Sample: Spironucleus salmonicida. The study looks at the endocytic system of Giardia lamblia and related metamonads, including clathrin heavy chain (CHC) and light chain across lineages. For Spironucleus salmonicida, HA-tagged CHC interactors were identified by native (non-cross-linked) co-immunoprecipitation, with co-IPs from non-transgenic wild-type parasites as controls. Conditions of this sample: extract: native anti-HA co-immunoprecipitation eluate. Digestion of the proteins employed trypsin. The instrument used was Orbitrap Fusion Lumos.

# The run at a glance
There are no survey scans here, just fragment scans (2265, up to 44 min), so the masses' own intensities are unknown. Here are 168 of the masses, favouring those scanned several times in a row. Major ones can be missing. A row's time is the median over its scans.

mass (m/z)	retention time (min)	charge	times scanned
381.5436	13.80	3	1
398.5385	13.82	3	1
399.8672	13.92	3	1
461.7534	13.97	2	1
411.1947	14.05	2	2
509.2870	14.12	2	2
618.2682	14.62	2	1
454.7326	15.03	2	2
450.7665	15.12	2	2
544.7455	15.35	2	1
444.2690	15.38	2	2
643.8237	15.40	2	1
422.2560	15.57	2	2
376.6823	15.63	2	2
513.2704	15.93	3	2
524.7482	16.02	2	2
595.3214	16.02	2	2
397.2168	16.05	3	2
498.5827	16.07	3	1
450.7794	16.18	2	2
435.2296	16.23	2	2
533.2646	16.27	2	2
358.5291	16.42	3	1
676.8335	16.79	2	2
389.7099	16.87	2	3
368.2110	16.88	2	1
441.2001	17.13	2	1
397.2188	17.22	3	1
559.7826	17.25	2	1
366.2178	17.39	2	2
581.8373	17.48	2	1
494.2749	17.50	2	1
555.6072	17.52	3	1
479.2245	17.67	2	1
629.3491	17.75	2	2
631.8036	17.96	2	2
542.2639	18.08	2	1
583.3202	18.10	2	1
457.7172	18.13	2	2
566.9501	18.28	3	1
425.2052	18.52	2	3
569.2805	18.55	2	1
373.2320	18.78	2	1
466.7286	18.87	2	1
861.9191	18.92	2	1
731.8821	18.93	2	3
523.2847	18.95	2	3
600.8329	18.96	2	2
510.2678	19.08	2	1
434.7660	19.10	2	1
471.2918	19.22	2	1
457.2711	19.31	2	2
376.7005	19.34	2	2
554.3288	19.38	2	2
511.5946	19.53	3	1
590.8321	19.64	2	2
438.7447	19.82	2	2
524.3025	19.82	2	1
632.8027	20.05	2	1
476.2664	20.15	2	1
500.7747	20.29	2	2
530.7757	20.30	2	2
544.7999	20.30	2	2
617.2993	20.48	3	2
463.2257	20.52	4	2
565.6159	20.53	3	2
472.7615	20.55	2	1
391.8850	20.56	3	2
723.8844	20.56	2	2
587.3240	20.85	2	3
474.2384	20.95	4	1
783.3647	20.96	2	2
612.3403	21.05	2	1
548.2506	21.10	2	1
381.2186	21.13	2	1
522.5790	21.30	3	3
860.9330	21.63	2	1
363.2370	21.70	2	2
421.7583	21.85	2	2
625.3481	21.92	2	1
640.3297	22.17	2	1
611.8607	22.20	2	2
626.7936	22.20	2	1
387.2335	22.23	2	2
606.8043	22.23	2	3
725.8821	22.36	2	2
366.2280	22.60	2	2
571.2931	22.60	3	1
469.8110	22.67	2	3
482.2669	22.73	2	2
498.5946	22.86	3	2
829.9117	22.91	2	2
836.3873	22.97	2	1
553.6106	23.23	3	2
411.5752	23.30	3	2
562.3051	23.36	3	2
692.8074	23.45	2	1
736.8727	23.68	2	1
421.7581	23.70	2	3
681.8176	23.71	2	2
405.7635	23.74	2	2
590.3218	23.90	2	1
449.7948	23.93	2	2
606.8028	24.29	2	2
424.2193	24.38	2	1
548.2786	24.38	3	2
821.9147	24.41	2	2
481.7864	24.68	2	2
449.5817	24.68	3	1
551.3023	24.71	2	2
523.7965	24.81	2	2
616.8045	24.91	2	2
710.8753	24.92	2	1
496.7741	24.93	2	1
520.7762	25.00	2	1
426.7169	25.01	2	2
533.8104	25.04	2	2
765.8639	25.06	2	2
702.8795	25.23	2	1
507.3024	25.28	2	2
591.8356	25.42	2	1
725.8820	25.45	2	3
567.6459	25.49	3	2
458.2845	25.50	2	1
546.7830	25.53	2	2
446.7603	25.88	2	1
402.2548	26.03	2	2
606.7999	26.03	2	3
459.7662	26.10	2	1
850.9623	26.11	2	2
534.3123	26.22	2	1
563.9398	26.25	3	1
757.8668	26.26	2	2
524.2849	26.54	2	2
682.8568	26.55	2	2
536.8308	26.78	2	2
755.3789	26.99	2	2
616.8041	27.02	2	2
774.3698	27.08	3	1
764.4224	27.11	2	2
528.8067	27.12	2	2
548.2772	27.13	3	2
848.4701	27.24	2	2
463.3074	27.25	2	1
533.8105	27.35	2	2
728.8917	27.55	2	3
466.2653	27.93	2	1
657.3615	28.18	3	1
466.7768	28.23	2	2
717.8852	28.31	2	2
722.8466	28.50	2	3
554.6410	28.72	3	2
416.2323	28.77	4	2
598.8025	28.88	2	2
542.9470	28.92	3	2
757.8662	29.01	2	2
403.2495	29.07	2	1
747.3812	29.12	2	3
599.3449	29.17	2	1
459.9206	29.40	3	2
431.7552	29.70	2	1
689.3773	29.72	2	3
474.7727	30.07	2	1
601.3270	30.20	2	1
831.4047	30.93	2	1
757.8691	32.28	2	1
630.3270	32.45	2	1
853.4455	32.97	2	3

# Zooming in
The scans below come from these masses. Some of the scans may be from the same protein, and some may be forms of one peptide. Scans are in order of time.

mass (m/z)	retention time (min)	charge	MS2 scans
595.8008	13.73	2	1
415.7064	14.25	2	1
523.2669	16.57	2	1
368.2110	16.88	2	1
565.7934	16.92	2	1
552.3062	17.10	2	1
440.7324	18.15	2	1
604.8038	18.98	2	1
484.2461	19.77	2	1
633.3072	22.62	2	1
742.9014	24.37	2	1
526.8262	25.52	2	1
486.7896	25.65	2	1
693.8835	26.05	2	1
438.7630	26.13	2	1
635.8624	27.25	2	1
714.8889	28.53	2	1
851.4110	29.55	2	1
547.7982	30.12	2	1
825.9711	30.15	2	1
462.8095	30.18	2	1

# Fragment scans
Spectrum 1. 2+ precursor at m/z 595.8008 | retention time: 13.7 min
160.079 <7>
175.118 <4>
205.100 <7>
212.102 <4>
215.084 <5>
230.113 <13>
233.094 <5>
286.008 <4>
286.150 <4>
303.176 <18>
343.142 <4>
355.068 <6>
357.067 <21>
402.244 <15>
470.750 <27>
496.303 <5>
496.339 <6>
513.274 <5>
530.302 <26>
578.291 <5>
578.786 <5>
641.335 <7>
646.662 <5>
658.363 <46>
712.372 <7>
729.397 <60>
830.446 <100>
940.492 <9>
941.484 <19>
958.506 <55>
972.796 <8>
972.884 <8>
Fragment matches: 175.118 is y1 +R; 303.176 is y2 +Q; 402.244 is y3 +V; 530.302 is y4 +Q; 658.363 is y5 +Q; 729.397 is y6 +A; 830.446 is y7 +T; 958.506 is y8 +Q; 233.094 is b2 +MT; 286.150 is y2-NH3; 513.274 is y4-NH3; 641.335 is y5-NH3; 712.372 is y6-NH3; 940.492 is y8-H2O; 941.484 is y8-NH3; 470.750 is y8-H2O++; 215.084 is b2-H2O; 343.142 is b3-H2O; 205.100 is a2; 212.102 is internal TQ-H2O; 230.113 is internal TQ
Matches:
1. MTQTAQQVQR (very high)
From: Dynein heavy chain (SS50377_10599, V6M6R8)

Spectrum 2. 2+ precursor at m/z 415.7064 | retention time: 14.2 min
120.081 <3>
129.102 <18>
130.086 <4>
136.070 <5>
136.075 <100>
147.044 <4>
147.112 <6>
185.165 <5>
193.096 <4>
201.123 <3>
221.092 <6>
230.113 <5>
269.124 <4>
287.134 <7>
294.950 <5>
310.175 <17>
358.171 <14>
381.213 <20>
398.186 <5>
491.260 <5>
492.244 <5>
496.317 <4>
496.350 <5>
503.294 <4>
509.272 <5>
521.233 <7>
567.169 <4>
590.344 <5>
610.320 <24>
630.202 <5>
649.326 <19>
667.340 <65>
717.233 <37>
Fragment matches: 147.112 is y1 +K; 310.175 is y2 +Y; 381.213 is y3 +A; 509.272 is y4 +Q; 610.320 is y5 +T; 667.340 is y6 +G; 221.092 is b2 +YG; 521.233 is b5 +TQA; 129.102 is y1-H2O; 130.086 is y1-NH3; 491.260 is y4-H2O; 492.244 is y4-NH3; 649.326 is y6-H2O; 193.096 is a2; 230.113 is internal TQ; 269.124 is internal GTQ-H2O; 287.134 is internal GTQ; 358.171 is internal GTQA; 136.075 is imm Y
Matches:
1. YGTQAYK (very high)
From: Dynein heavy chain (SS50377_10599, V6M6R8)

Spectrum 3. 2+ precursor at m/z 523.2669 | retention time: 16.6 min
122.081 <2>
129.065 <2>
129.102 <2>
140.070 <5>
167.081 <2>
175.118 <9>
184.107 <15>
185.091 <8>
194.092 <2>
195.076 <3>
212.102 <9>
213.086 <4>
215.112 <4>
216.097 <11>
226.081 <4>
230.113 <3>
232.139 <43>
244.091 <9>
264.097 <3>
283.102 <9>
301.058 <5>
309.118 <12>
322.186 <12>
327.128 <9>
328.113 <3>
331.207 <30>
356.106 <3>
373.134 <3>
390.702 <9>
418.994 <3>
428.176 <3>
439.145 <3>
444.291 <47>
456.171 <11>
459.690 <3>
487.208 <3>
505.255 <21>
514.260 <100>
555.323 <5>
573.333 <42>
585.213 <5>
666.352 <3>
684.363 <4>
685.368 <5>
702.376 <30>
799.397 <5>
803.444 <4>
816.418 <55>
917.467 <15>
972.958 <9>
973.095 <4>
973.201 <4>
Fragment matches: 175.118 is y1 +R; 232.139 is y2 +G; 331.207 is y3 +V; 444.291 is y4 +L; 573.333 is y5 +E; 702.376 is y6 +E; 816.418 is y7 +N; 917.467 is y8 +T; 230.113 is b2 +QT; 215.112 is y2-NH3; 555.323 is y5-H2O; 684.363 is y6-H2O; 799.397 is y7-NH3; 212.102 is b2-H2O; 213.086 is b2-NH3; 327.128 is b3-NH3; 456.171 is b4-NH3; 585.213 is b5-NH3; 514.260 is p-H2O++; 216.097 is internal TN; 226.081 is internal NE-H2O; 244.091 is internal NE; 373.134 is internal NEE
Matches:
1. QTNEELVGR (very high)
From: Uncharacterized protein (SS50377_24886, A0A9P8LRF8)

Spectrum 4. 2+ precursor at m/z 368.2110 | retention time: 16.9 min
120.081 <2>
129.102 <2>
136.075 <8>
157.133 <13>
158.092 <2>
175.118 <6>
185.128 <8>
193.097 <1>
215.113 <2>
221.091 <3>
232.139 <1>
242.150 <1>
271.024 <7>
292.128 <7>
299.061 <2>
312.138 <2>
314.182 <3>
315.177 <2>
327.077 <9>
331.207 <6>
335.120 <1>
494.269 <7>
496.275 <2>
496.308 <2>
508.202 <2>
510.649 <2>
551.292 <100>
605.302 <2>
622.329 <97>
Fragment matches: 175.118 is y1 +R; 232.139 is y2 +G; 331.207 is y3 +V; 494.269 is y4 +Y; 551.292 is y5 +G; 622.329 is y6 +A; 185.128 is b2 +IA; 242.150 is b3 +G; 158.092 is y1-NH3; 215.113 is y2-NH3; 314.182 is y3-NH3; 605.302 is y6-NH3; 157.133 is a2; 193.097 is internal GY-CO; 221.091 is internal GY; 292.128 is internal AGY; 136.075 is imm Y
Matches:
1. IAGYVGR (very high)
From: Dynein heavy chain (SS50377_10599, V6M6R8)

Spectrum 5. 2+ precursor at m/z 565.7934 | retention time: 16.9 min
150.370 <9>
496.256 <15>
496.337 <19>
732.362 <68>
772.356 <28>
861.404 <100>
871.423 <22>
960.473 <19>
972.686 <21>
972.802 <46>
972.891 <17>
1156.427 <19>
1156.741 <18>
Fragment matches: 732.362 is y6; 861.404 is y7 +E; 960.473 is y8 +V
Matches:
1. GLVEEQATQR (high)
From: Uncharacterized protein (SS50377_24886, A0A9P8LRF8)

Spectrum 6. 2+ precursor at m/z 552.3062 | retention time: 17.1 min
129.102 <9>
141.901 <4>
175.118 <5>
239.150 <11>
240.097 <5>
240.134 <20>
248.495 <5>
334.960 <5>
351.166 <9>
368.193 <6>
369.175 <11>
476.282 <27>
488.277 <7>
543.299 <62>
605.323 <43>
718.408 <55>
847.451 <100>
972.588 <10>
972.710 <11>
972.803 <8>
Fragment matches: 175.118 is y1 +R; 476.282 is y4 +SLT; 605.323 is y5 +E; 718.408 is y6 +I; 847.451 is y7 +E; 488.277 is y8++ +K; 239.150 is b2-H2O; 240.134 is b2-NH3; 368.193 is b3-H2O; 369.175 is b3-NH3; 543.299 is p-H2O++
Matches:
1. QKEIESLTR (very high)
From: Uncharacterized protein (SS50377_24886, A0A9P8LRF8)

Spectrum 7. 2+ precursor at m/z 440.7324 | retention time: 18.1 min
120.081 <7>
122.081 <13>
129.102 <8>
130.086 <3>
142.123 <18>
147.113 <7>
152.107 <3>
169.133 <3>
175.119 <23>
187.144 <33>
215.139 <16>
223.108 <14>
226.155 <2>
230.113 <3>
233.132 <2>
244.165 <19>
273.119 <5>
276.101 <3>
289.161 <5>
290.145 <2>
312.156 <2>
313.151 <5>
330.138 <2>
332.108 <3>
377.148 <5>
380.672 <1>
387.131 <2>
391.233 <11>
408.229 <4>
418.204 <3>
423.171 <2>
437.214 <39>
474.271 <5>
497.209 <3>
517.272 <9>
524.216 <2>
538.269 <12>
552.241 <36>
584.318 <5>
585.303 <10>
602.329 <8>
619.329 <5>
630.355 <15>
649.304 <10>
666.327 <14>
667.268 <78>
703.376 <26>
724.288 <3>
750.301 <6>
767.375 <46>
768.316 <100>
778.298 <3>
Fragment matches: 147.113 is y1 +K; 244.165 is y2 +P; 391.233 is y3 +F; 538.269 is y4 +M[+15.9949]; 666.327 is y5 +Q; 767.375 is y6 +T; 215.139 is b2 +IT; 129.102 is y1-H2O; 130.086 is y1-NH3; 226.155 is y2-H2O; 474.271 is y4-CH4SO; 602.329 is y5-CH4SO; 649.304 is y5-NH3; 703.376 is y6-CH4SO; 187.144 is a2; 377.148 is internal TQM[+15.9949]; 423.171 is internal QM[+15.9949]F; 524.216 is internal TQM[+15.9949]F; 120.081 is imm F
Matches:
1. ITQM[+15.9949]FPK (very high)
From: Dynein heavy chain (SS50377_10599, V6M6R8)
Probable second peptide in the scan: ITDDFDR (2+, m/z 441.20): 175.119 is y1; 290.145 is y2; 437.214 is y3; 552.241 is y4; 667.268 is y5; 768.316 is y6

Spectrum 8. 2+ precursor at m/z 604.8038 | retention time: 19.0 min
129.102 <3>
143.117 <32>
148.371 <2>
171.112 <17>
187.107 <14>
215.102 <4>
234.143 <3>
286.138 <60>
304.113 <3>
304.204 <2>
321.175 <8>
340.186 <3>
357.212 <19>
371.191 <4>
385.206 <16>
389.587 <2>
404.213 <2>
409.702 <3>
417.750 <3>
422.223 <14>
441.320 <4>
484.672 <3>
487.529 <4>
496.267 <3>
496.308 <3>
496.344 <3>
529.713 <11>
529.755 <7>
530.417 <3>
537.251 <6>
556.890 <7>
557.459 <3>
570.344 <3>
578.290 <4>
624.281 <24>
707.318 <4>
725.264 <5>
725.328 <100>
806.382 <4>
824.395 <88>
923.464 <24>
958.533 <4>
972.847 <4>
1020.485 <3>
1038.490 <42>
Fragment matches: 234.143 is y2 +SK; 321.175 is y3 +S; 422.223 is y4 +T; 537.251 is y5 +D; 624.281 is y6 +S; 725.328 is y7 +T; 824.395 is y8 +V; 923.464 is y9 +V; 1038.490 is y10 +D; 171.112 is b2 +GI; 286.138 is b3 +D; 385.206 is b4 +V; 129.102 is y1-H2O; 404.213 is y4-H2O; 707.318 is y7-H2O; 806.382 is y8-H2O; 1020.485 is y10-H2O; 143.117 is a2; 357.212 is a4; 187.107 is internal DV-CO; 215.102 is internal DV; 304.113 is internal TSD
Matches:
1. GIDVVTSDTSSK (very high)
From: Hsp88-like protein (SS50377_12298, V6LTM7)

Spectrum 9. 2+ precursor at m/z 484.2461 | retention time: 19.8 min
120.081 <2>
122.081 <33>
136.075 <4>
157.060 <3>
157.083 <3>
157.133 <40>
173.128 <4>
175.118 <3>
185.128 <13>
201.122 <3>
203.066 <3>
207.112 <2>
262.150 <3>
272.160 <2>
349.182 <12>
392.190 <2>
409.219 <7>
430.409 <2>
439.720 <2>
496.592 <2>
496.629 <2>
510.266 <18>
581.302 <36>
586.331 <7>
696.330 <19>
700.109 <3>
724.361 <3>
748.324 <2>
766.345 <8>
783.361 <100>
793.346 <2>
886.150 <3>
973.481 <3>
Fragment matches: 175.118 is y1 +R; 262.150 is y2 +S; 409.219 is y3 +F; 510.266 is y4 +T; 581.302 is y5 +A; 696.330 is y6 +D; 783.361 is y7 +S; 185.128 is b2 +AL; 272.160 is b3 +S; 439.720 is y8-H2O++; 157.133 is a2; 173.128 is internal LS-CO; 201.122 is internal LS; 203.066 is internal SD; 120.081 is imm F
Matches:
1. ALSDATFSR (very high)
From: Dynein heavy chain (SS50377_10599, V6M6R8)

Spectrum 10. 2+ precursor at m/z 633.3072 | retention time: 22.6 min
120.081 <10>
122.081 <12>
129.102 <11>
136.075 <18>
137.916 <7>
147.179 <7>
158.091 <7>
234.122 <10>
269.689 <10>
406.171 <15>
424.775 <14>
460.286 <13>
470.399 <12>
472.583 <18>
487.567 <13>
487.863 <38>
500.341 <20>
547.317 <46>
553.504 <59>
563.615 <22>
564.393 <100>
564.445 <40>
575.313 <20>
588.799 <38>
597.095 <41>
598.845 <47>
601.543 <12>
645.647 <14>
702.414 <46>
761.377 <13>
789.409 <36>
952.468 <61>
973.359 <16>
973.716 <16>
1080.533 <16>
Fragment matches: 460.286 is y4; 575.313 is y5 +D; 789.409 is y7 +DV; 952.468 is y8 +Y; 1080.533 is y9 +Q; 158.091 is a2; 136.075 is imm Y
Matches:
1. NAQYDVDALTR (very high)
From: Uncharacterized protein (SS50377_24886, A0A9P8LRF8)

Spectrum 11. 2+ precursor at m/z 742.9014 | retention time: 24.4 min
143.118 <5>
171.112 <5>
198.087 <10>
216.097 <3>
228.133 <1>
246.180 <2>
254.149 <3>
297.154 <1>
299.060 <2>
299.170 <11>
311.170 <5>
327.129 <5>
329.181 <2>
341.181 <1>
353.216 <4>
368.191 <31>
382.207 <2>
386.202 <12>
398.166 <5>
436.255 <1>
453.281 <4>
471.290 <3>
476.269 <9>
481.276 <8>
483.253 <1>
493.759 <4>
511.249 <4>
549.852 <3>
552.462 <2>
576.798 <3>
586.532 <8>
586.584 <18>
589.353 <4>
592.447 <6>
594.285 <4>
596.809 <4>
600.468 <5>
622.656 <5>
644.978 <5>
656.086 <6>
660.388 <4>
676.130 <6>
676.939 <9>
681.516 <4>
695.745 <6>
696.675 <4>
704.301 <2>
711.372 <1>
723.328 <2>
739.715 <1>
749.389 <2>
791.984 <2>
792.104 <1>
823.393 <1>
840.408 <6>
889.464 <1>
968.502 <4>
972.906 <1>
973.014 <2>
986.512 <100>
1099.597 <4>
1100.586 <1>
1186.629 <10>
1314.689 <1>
Fragment matches: 246.180 is y2 +VK; 476.269 is y4 +TE; 589.353 is y5 +L; 660.388 is y6 +A; 889.464 is y8 +ND; 986.512 is y9 +P; 493.759 is y9++; 1099.597 is y10 +I; 1186.629 is y11 +S; 1314.689 is y12 +Q; 171.112 is b2 +AV; 299.170 is b3 +Q; 386.202 is b4 +S; 968.502 is y9-H2O; 368.191 is b4-H2O; 481.276 is b5-H2O; 143.118 is a2; 198.087 is internal QS-H2O; 216.097 is internal QS; 228.133 is internal VQ; 311.170 is internal QSI-H2O; 327.129 is internal PND; 329.181 is internal QSI; 398.166 is internal PNDA; 511.249 is internal PNDAL
Matches:
1. AVQSIPNDALTEVK (very high)
From: Dynein heavy chain (SS50377_10599, V6M6R8)

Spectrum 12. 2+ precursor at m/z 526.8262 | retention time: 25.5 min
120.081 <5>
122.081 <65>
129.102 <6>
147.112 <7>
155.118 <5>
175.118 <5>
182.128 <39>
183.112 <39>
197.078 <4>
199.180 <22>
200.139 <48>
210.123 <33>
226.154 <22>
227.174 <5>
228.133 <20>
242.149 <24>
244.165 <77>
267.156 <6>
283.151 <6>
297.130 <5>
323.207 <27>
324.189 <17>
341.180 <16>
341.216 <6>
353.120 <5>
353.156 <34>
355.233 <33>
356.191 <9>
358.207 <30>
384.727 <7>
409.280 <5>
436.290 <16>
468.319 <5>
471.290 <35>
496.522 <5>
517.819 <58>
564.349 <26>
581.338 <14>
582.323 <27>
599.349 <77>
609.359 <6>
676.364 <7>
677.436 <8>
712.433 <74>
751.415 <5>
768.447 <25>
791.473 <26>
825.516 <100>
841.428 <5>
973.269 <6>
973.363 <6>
Fragment matches: 147.112 is y1 +K; 244.165 is y2 +P; 358.207 is y3 +N; 471.290 is y4 +L; 599.349 is y5 +Q; 712.433 is y6 +I; 825.516 is y7 +L; 228.133 is b2 +QV; 341.216 is b3 +L; 129.102 is y1-H2O; 226.154 is y2-H2O; 341.180 is y3-NH3; 582.323 is y5-NH3; 210.123 is b2-H2O; 323.207 is b3-H2O; 324.189 is b3-NH3; 436.290 is b4-H2O; 564.349 is b5-H2O; 677.436 is b6-H2O; 791.473 is b7-H2O; 200.139 is a2; 517.819 is p-H2O++; 199.180 is internal LI-CO; 227.174 is internal LI; 242.149 is internal IQ; 355.233 is internal LIQ; 356.191 is internal QLN; 468.319 is internal LIQL
Matches:
1. QVLIQLNPK (very high)
From: Dynein heavy chain (SS50377_10599, V6M6R8)

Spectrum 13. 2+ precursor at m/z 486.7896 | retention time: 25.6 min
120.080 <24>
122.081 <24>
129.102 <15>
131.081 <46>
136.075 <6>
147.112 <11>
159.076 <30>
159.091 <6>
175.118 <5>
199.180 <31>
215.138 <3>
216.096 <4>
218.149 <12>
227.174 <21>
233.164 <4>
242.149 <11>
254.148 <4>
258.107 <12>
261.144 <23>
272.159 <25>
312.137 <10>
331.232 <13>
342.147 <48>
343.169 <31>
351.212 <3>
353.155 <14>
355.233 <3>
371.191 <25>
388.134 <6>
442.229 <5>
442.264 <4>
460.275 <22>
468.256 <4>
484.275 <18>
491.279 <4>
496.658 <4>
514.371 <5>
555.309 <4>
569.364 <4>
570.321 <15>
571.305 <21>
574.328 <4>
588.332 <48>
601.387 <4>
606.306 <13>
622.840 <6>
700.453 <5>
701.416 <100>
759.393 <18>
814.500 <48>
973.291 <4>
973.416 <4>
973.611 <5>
Fragment matches: 147.112 is y1 +K; 218.149 is y2 +A; 331.232 is y3 +I; 460.275 is y4 +E; 588.332 is y5 +Q; 701.416 is y6 +L; 351.212 is y6++; 814.500 is y7 +L; 159.076 is b2 +SA; 272.159 is b3 +L; 129.102 is y1-H2O; 442.264 is y4-H2O; 570.321 is y5-H2O; 571.305 is y5-NH3; 254.148 is b3-H2O; 131.081 is a2; 199.180 is internal LL-CO; 227.174 is internal LL; 242.149 is internal LQ; 258.107 is internal QE; 355.233 is internal LLQ; 371.191 is internal LQE; 442.229 is internal QEIA; 484.275 is internal LLQE
Matches:
1. SALLQEIAK (very high)
From: Dynein heavy chain (SS50377_10599, V6M6R8)

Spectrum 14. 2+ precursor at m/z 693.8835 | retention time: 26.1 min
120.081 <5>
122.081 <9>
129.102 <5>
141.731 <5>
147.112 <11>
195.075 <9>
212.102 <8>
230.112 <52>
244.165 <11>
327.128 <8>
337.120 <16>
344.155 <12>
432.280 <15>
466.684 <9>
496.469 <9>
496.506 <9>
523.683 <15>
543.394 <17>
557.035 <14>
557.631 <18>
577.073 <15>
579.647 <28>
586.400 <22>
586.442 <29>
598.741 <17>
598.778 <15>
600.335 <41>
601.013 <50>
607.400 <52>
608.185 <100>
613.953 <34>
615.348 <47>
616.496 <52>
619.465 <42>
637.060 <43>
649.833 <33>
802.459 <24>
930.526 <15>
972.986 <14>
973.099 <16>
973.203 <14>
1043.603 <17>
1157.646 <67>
Fragment matches: 147.112 is y1 +K; 432.280 is y4 +ATL; 802.459 is y7 +QEI; 930.526 is y8 +Q; 1043.603 is y9 +L; 1157.646 is y10 +N; 230.112 is b2 +TQ; 344.155 is b3 +N; 129.102 is y1-H2O; 212.102 is b2-H2O; 327.128 is b3-NH3
Matches:
1. TQNLQQEIATLK (very high)
From: Uncharacterized protein (SS50377_24886, A0A9P8LRF8)

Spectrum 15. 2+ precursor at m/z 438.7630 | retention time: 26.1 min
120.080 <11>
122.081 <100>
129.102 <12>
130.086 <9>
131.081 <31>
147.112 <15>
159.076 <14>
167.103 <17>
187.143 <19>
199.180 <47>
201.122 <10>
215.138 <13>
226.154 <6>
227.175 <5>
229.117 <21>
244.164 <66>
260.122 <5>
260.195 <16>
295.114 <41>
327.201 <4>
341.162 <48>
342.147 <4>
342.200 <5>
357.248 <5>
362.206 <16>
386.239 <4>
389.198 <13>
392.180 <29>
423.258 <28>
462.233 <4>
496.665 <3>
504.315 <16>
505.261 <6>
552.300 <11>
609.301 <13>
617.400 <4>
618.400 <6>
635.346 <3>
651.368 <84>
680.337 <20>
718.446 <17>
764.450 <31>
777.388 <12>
Fragment matches: 147.112 is y1 +K; 244.164 is y2 +P; 357.248 is y3 +I; 504.315 is y4 +F; 617.400 is y5 +L; 718.446 is y6 +T; 159.076 is b2 +SA; 260.122 is b3 +T; 129.102 is y1-H2O; 130.086 is y1-NH3; 226.154 is y2-H2O; 386.239 is y7-H2O++; 131.081 is a2; 362.206 is internal TLF; 120.080 is imm F
Matches:
1. SATLFIPK (very high)
From: Xaa-Pro dipeptidase (SS50377_16255, V6LHC9)

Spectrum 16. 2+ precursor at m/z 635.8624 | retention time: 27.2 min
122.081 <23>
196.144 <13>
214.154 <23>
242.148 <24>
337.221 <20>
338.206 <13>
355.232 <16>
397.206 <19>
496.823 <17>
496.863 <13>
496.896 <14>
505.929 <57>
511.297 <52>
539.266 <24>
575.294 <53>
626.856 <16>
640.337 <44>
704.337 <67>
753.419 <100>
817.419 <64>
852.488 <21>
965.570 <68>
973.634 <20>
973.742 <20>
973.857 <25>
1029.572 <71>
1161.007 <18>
Fragment matches: 575.294 is y5; 704.337 is y6 +E; 817.419 is y7 +I; 1029.572 is y9 +LV; 242.148 is b2 +QI; 355.232 is b3 +L; 511.297 is y5-CH4SO; 640.337 is y6-CH4SO; 753.419 is y7-CH4SO; 852.488 is y8-CH4SO; 965.570 is y9-CH4SO; 337.221 is b3-H2O; 338.206 is b3-NH3; 214.154 is a2; 626.856 is p-H2O++
Matches:
1. QILVIEPVM[+15.9949]GR (very high)
From: Dynein heavy chain (SS50377_10599, V6M6R8)

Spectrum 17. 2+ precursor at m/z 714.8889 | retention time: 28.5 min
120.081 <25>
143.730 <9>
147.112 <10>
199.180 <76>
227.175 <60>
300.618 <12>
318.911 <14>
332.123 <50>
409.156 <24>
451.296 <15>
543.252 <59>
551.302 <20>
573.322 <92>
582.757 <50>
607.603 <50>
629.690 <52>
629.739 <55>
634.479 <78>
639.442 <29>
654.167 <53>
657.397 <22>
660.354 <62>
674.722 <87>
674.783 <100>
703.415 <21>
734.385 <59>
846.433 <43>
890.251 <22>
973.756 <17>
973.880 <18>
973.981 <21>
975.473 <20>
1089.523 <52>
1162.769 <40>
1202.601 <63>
Fragment matches: 147.112 is y1 +K; 573.322 is y5; 660.354 is y6 +S; 846.433 is y7 +W; 975.473 is y8 +E; 1089.523 is y9 +N; 1202.601 is y10 +L; 227.175 is b2 +II; 199.180 is a2; 543.252 is internal LNEW
Matches:
1. IILNEWSPETVK (very high)
From: Dynein heavy chain (SS50377_10599, V6M6R8)

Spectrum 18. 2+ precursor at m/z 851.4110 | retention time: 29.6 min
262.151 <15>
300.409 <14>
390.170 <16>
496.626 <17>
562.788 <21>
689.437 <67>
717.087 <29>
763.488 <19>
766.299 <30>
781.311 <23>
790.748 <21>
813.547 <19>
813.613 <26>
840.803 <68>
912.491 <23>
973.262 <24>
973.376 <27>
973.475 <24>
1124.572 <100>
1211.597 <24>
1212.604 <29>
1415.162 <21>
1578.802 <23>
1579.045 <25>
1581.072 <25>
Fragment matches: 262.151 is y2 +SR; 912.491 is y8; 1124.572 is y10 +PD; 562.788 is y10++; 1211.597 is y11 +S; 1212.604 is y11 isotope
Matches:
1. LTEM[+15.9949]SPDFSAFVVSR (high)
From: Dynein heavy chain (SS50377_10599, V6M6R8)

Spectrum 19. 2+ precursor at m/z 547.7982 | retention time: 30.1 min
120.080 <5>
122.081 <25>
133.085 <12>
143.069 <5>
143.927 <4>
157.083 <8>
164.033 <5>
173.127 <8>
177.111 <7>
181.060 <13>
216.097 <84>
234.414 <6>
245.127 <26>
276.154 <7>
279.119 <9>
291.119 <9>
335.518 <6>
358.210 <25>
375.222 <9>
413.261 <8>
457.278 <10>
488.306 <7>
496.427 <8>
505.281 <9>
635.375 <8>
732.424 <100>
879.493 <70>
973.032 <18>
Fragment matches: 276.154 is y2 +EK; 375.222 is y3 +V; 488.306 is y4 +L; 635.375 is y5 +F; 732.424 is y6 +P; 879.493 is y7 +F; 216.097 is b2 +SQ; 245.127 is internal FP; 358.210 is internal PFL; 457.278 is internal PFLV; 505.281 is internal FPFL; 120.080 is imm F
Matches:
1. SQFPFLVEK (very high)
From: Dynein heavy chain (SS50377_10599, V6M6R8)

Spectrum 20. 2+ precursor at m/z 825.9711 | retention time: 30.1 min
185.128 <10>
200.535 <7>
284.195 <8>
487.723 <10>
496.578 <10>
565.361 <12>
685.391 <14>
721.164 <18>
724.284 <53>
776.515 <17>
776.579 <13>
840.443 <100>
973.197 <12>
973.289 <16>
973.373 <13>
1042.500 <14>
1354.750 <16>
Fragment matches: 840.443 is y7; 1042.500 is y9 +SD; 185.128 is b2 +LA; 284.195 is b3 +V
Matches:
1. LAVILVSDPPIEEQK (high)
From: Dynein heavy chain (SS50377_10599, V6M6R8)

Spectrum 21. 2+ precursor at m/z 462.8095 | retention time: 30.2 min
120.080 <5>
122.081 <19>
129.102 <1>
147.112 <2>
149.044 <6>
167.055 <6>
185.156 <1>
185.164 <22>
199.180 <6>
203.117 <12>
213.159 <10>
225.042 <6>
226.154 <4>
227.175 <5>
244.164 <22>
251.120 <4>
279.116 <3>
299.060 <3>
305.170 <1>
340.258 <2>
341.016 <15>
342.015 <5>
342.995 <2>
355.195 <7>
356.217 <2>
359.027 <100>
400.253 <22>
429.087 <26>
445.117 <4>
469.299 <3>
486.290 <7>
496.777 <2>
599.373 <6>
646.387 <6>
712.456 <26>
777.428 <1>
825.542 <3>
Fragment matches: 147.112 is y1 +K; 244.164 is y2 +P; 486.290 is y4 +LE; 599.373 is y5 +L; 712.456 is y6 +L; 825.542 is y7 +I; 213.159 is b2 +VI; 129.102 is y1-H2O; 226.154 is y2-H2O; 355.195 is y3-H2O; 185.164 is a2; 340.258 is internal ILL; 356.217 is internal LLE; 469.299 is internal LLLE
Matches:
1. VILLLEPK (very high)
From: Dynein heavy chain (SS50377_10599, V6M6R8)

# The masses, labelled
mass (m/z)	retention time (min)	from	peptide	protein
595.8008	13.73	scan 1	MTQTAQQVQR	Dynein heavy chain (V6M6R8)
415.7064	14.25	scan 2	YGTQAYK	Dynein heavy chain (V6M6R8)
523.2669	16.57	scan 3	QTNEELVGR	Uncharacterized protein (A0A9P8LRF8)
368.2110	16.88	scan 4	IAGYVGR	Dynein heavy chain (V6M6R8)
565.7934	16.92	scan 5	GLVEEQATQR	Uncharacterized protein (A0A9P8LRF8)
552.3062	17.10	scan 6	QKEIESLTR	Uncharacterized protein (A0A9P8LRF8)
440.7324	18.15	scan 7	ITQM[+15.9949]FPK	Dynein heavy chain (V6M6R8)
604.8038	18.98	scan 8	GIDVVTSDTSSK	Hsp88-like protein (V6LTM7)
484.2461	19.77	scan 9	ALSDATFSR	Dynein heavy chain (V6M6R8)
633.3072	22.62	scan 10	NAQYDVDALTR	Uncharacterized protein (A0A9P8LRF8)
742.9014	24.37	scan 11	AVQSIPNDALTEVK	Dynein heavy chain (V6M6R8)
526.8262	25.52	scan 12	QVLIQLNPK	Dynein heavy chain (V6M6R8)
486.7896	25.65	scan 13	SALLQEIAK	Dynein heavy chain (V6M6R8)
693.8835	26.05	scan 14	TQNLQQEIATLK	Uncharacterized protein (A0A9P8LRF8)
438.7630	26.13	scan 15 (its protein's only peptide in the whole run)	SATLFIPK	Xaa-Pro dipeptidase (V6LHC9) (rests on one peptide)
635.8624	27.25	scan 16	QILVIEPVM[+15.9949]GR	Dynein heavy chain (V6M6R8)
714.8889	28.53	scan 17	IILNEWSPETVK	Dynein heavy chain (V6M6R8)
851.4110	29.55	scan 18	LTEM[+15.9949]SPDFSAFVVSR	Dynein heavy chain (V6M6R8)
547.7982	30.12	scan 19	SQFPFLVEK	Dynein heavy chain (V6M6R8)
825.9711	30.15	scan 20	LAVILVSDPPIEEQK	Dynein heavy chain (V6M6R8)
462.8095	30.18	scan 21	VILLLEPK	Dynein heavy chain (V6M6R8)

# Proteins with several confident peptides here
- Scans 1, 2, 4, 7, 9, 11, 12, 13, 16, 17, 18, 19, 20 and 21: 14 peptides of Dynein heavy chain (SS50377_10599, V6M6R8). These scans cover residues 619-625, 704-712, 865-873, 1250-1260, 1888-1896, 2120-2134, 2518-2527, 2925-2938, 3276-3282, 3309-3323, 3355-3366, 3446-3452, 3480-3488 and 3744-3751 of its 4276 residues.
- Scans 3, 5, 6, 10 and 14: 5 peptides of Uncharacterized protein (SS50377_24886, A0A9P8LRF8). These scans cover residues 247-257, 363-371, 437-458 and 469-477 of its 3002 residues.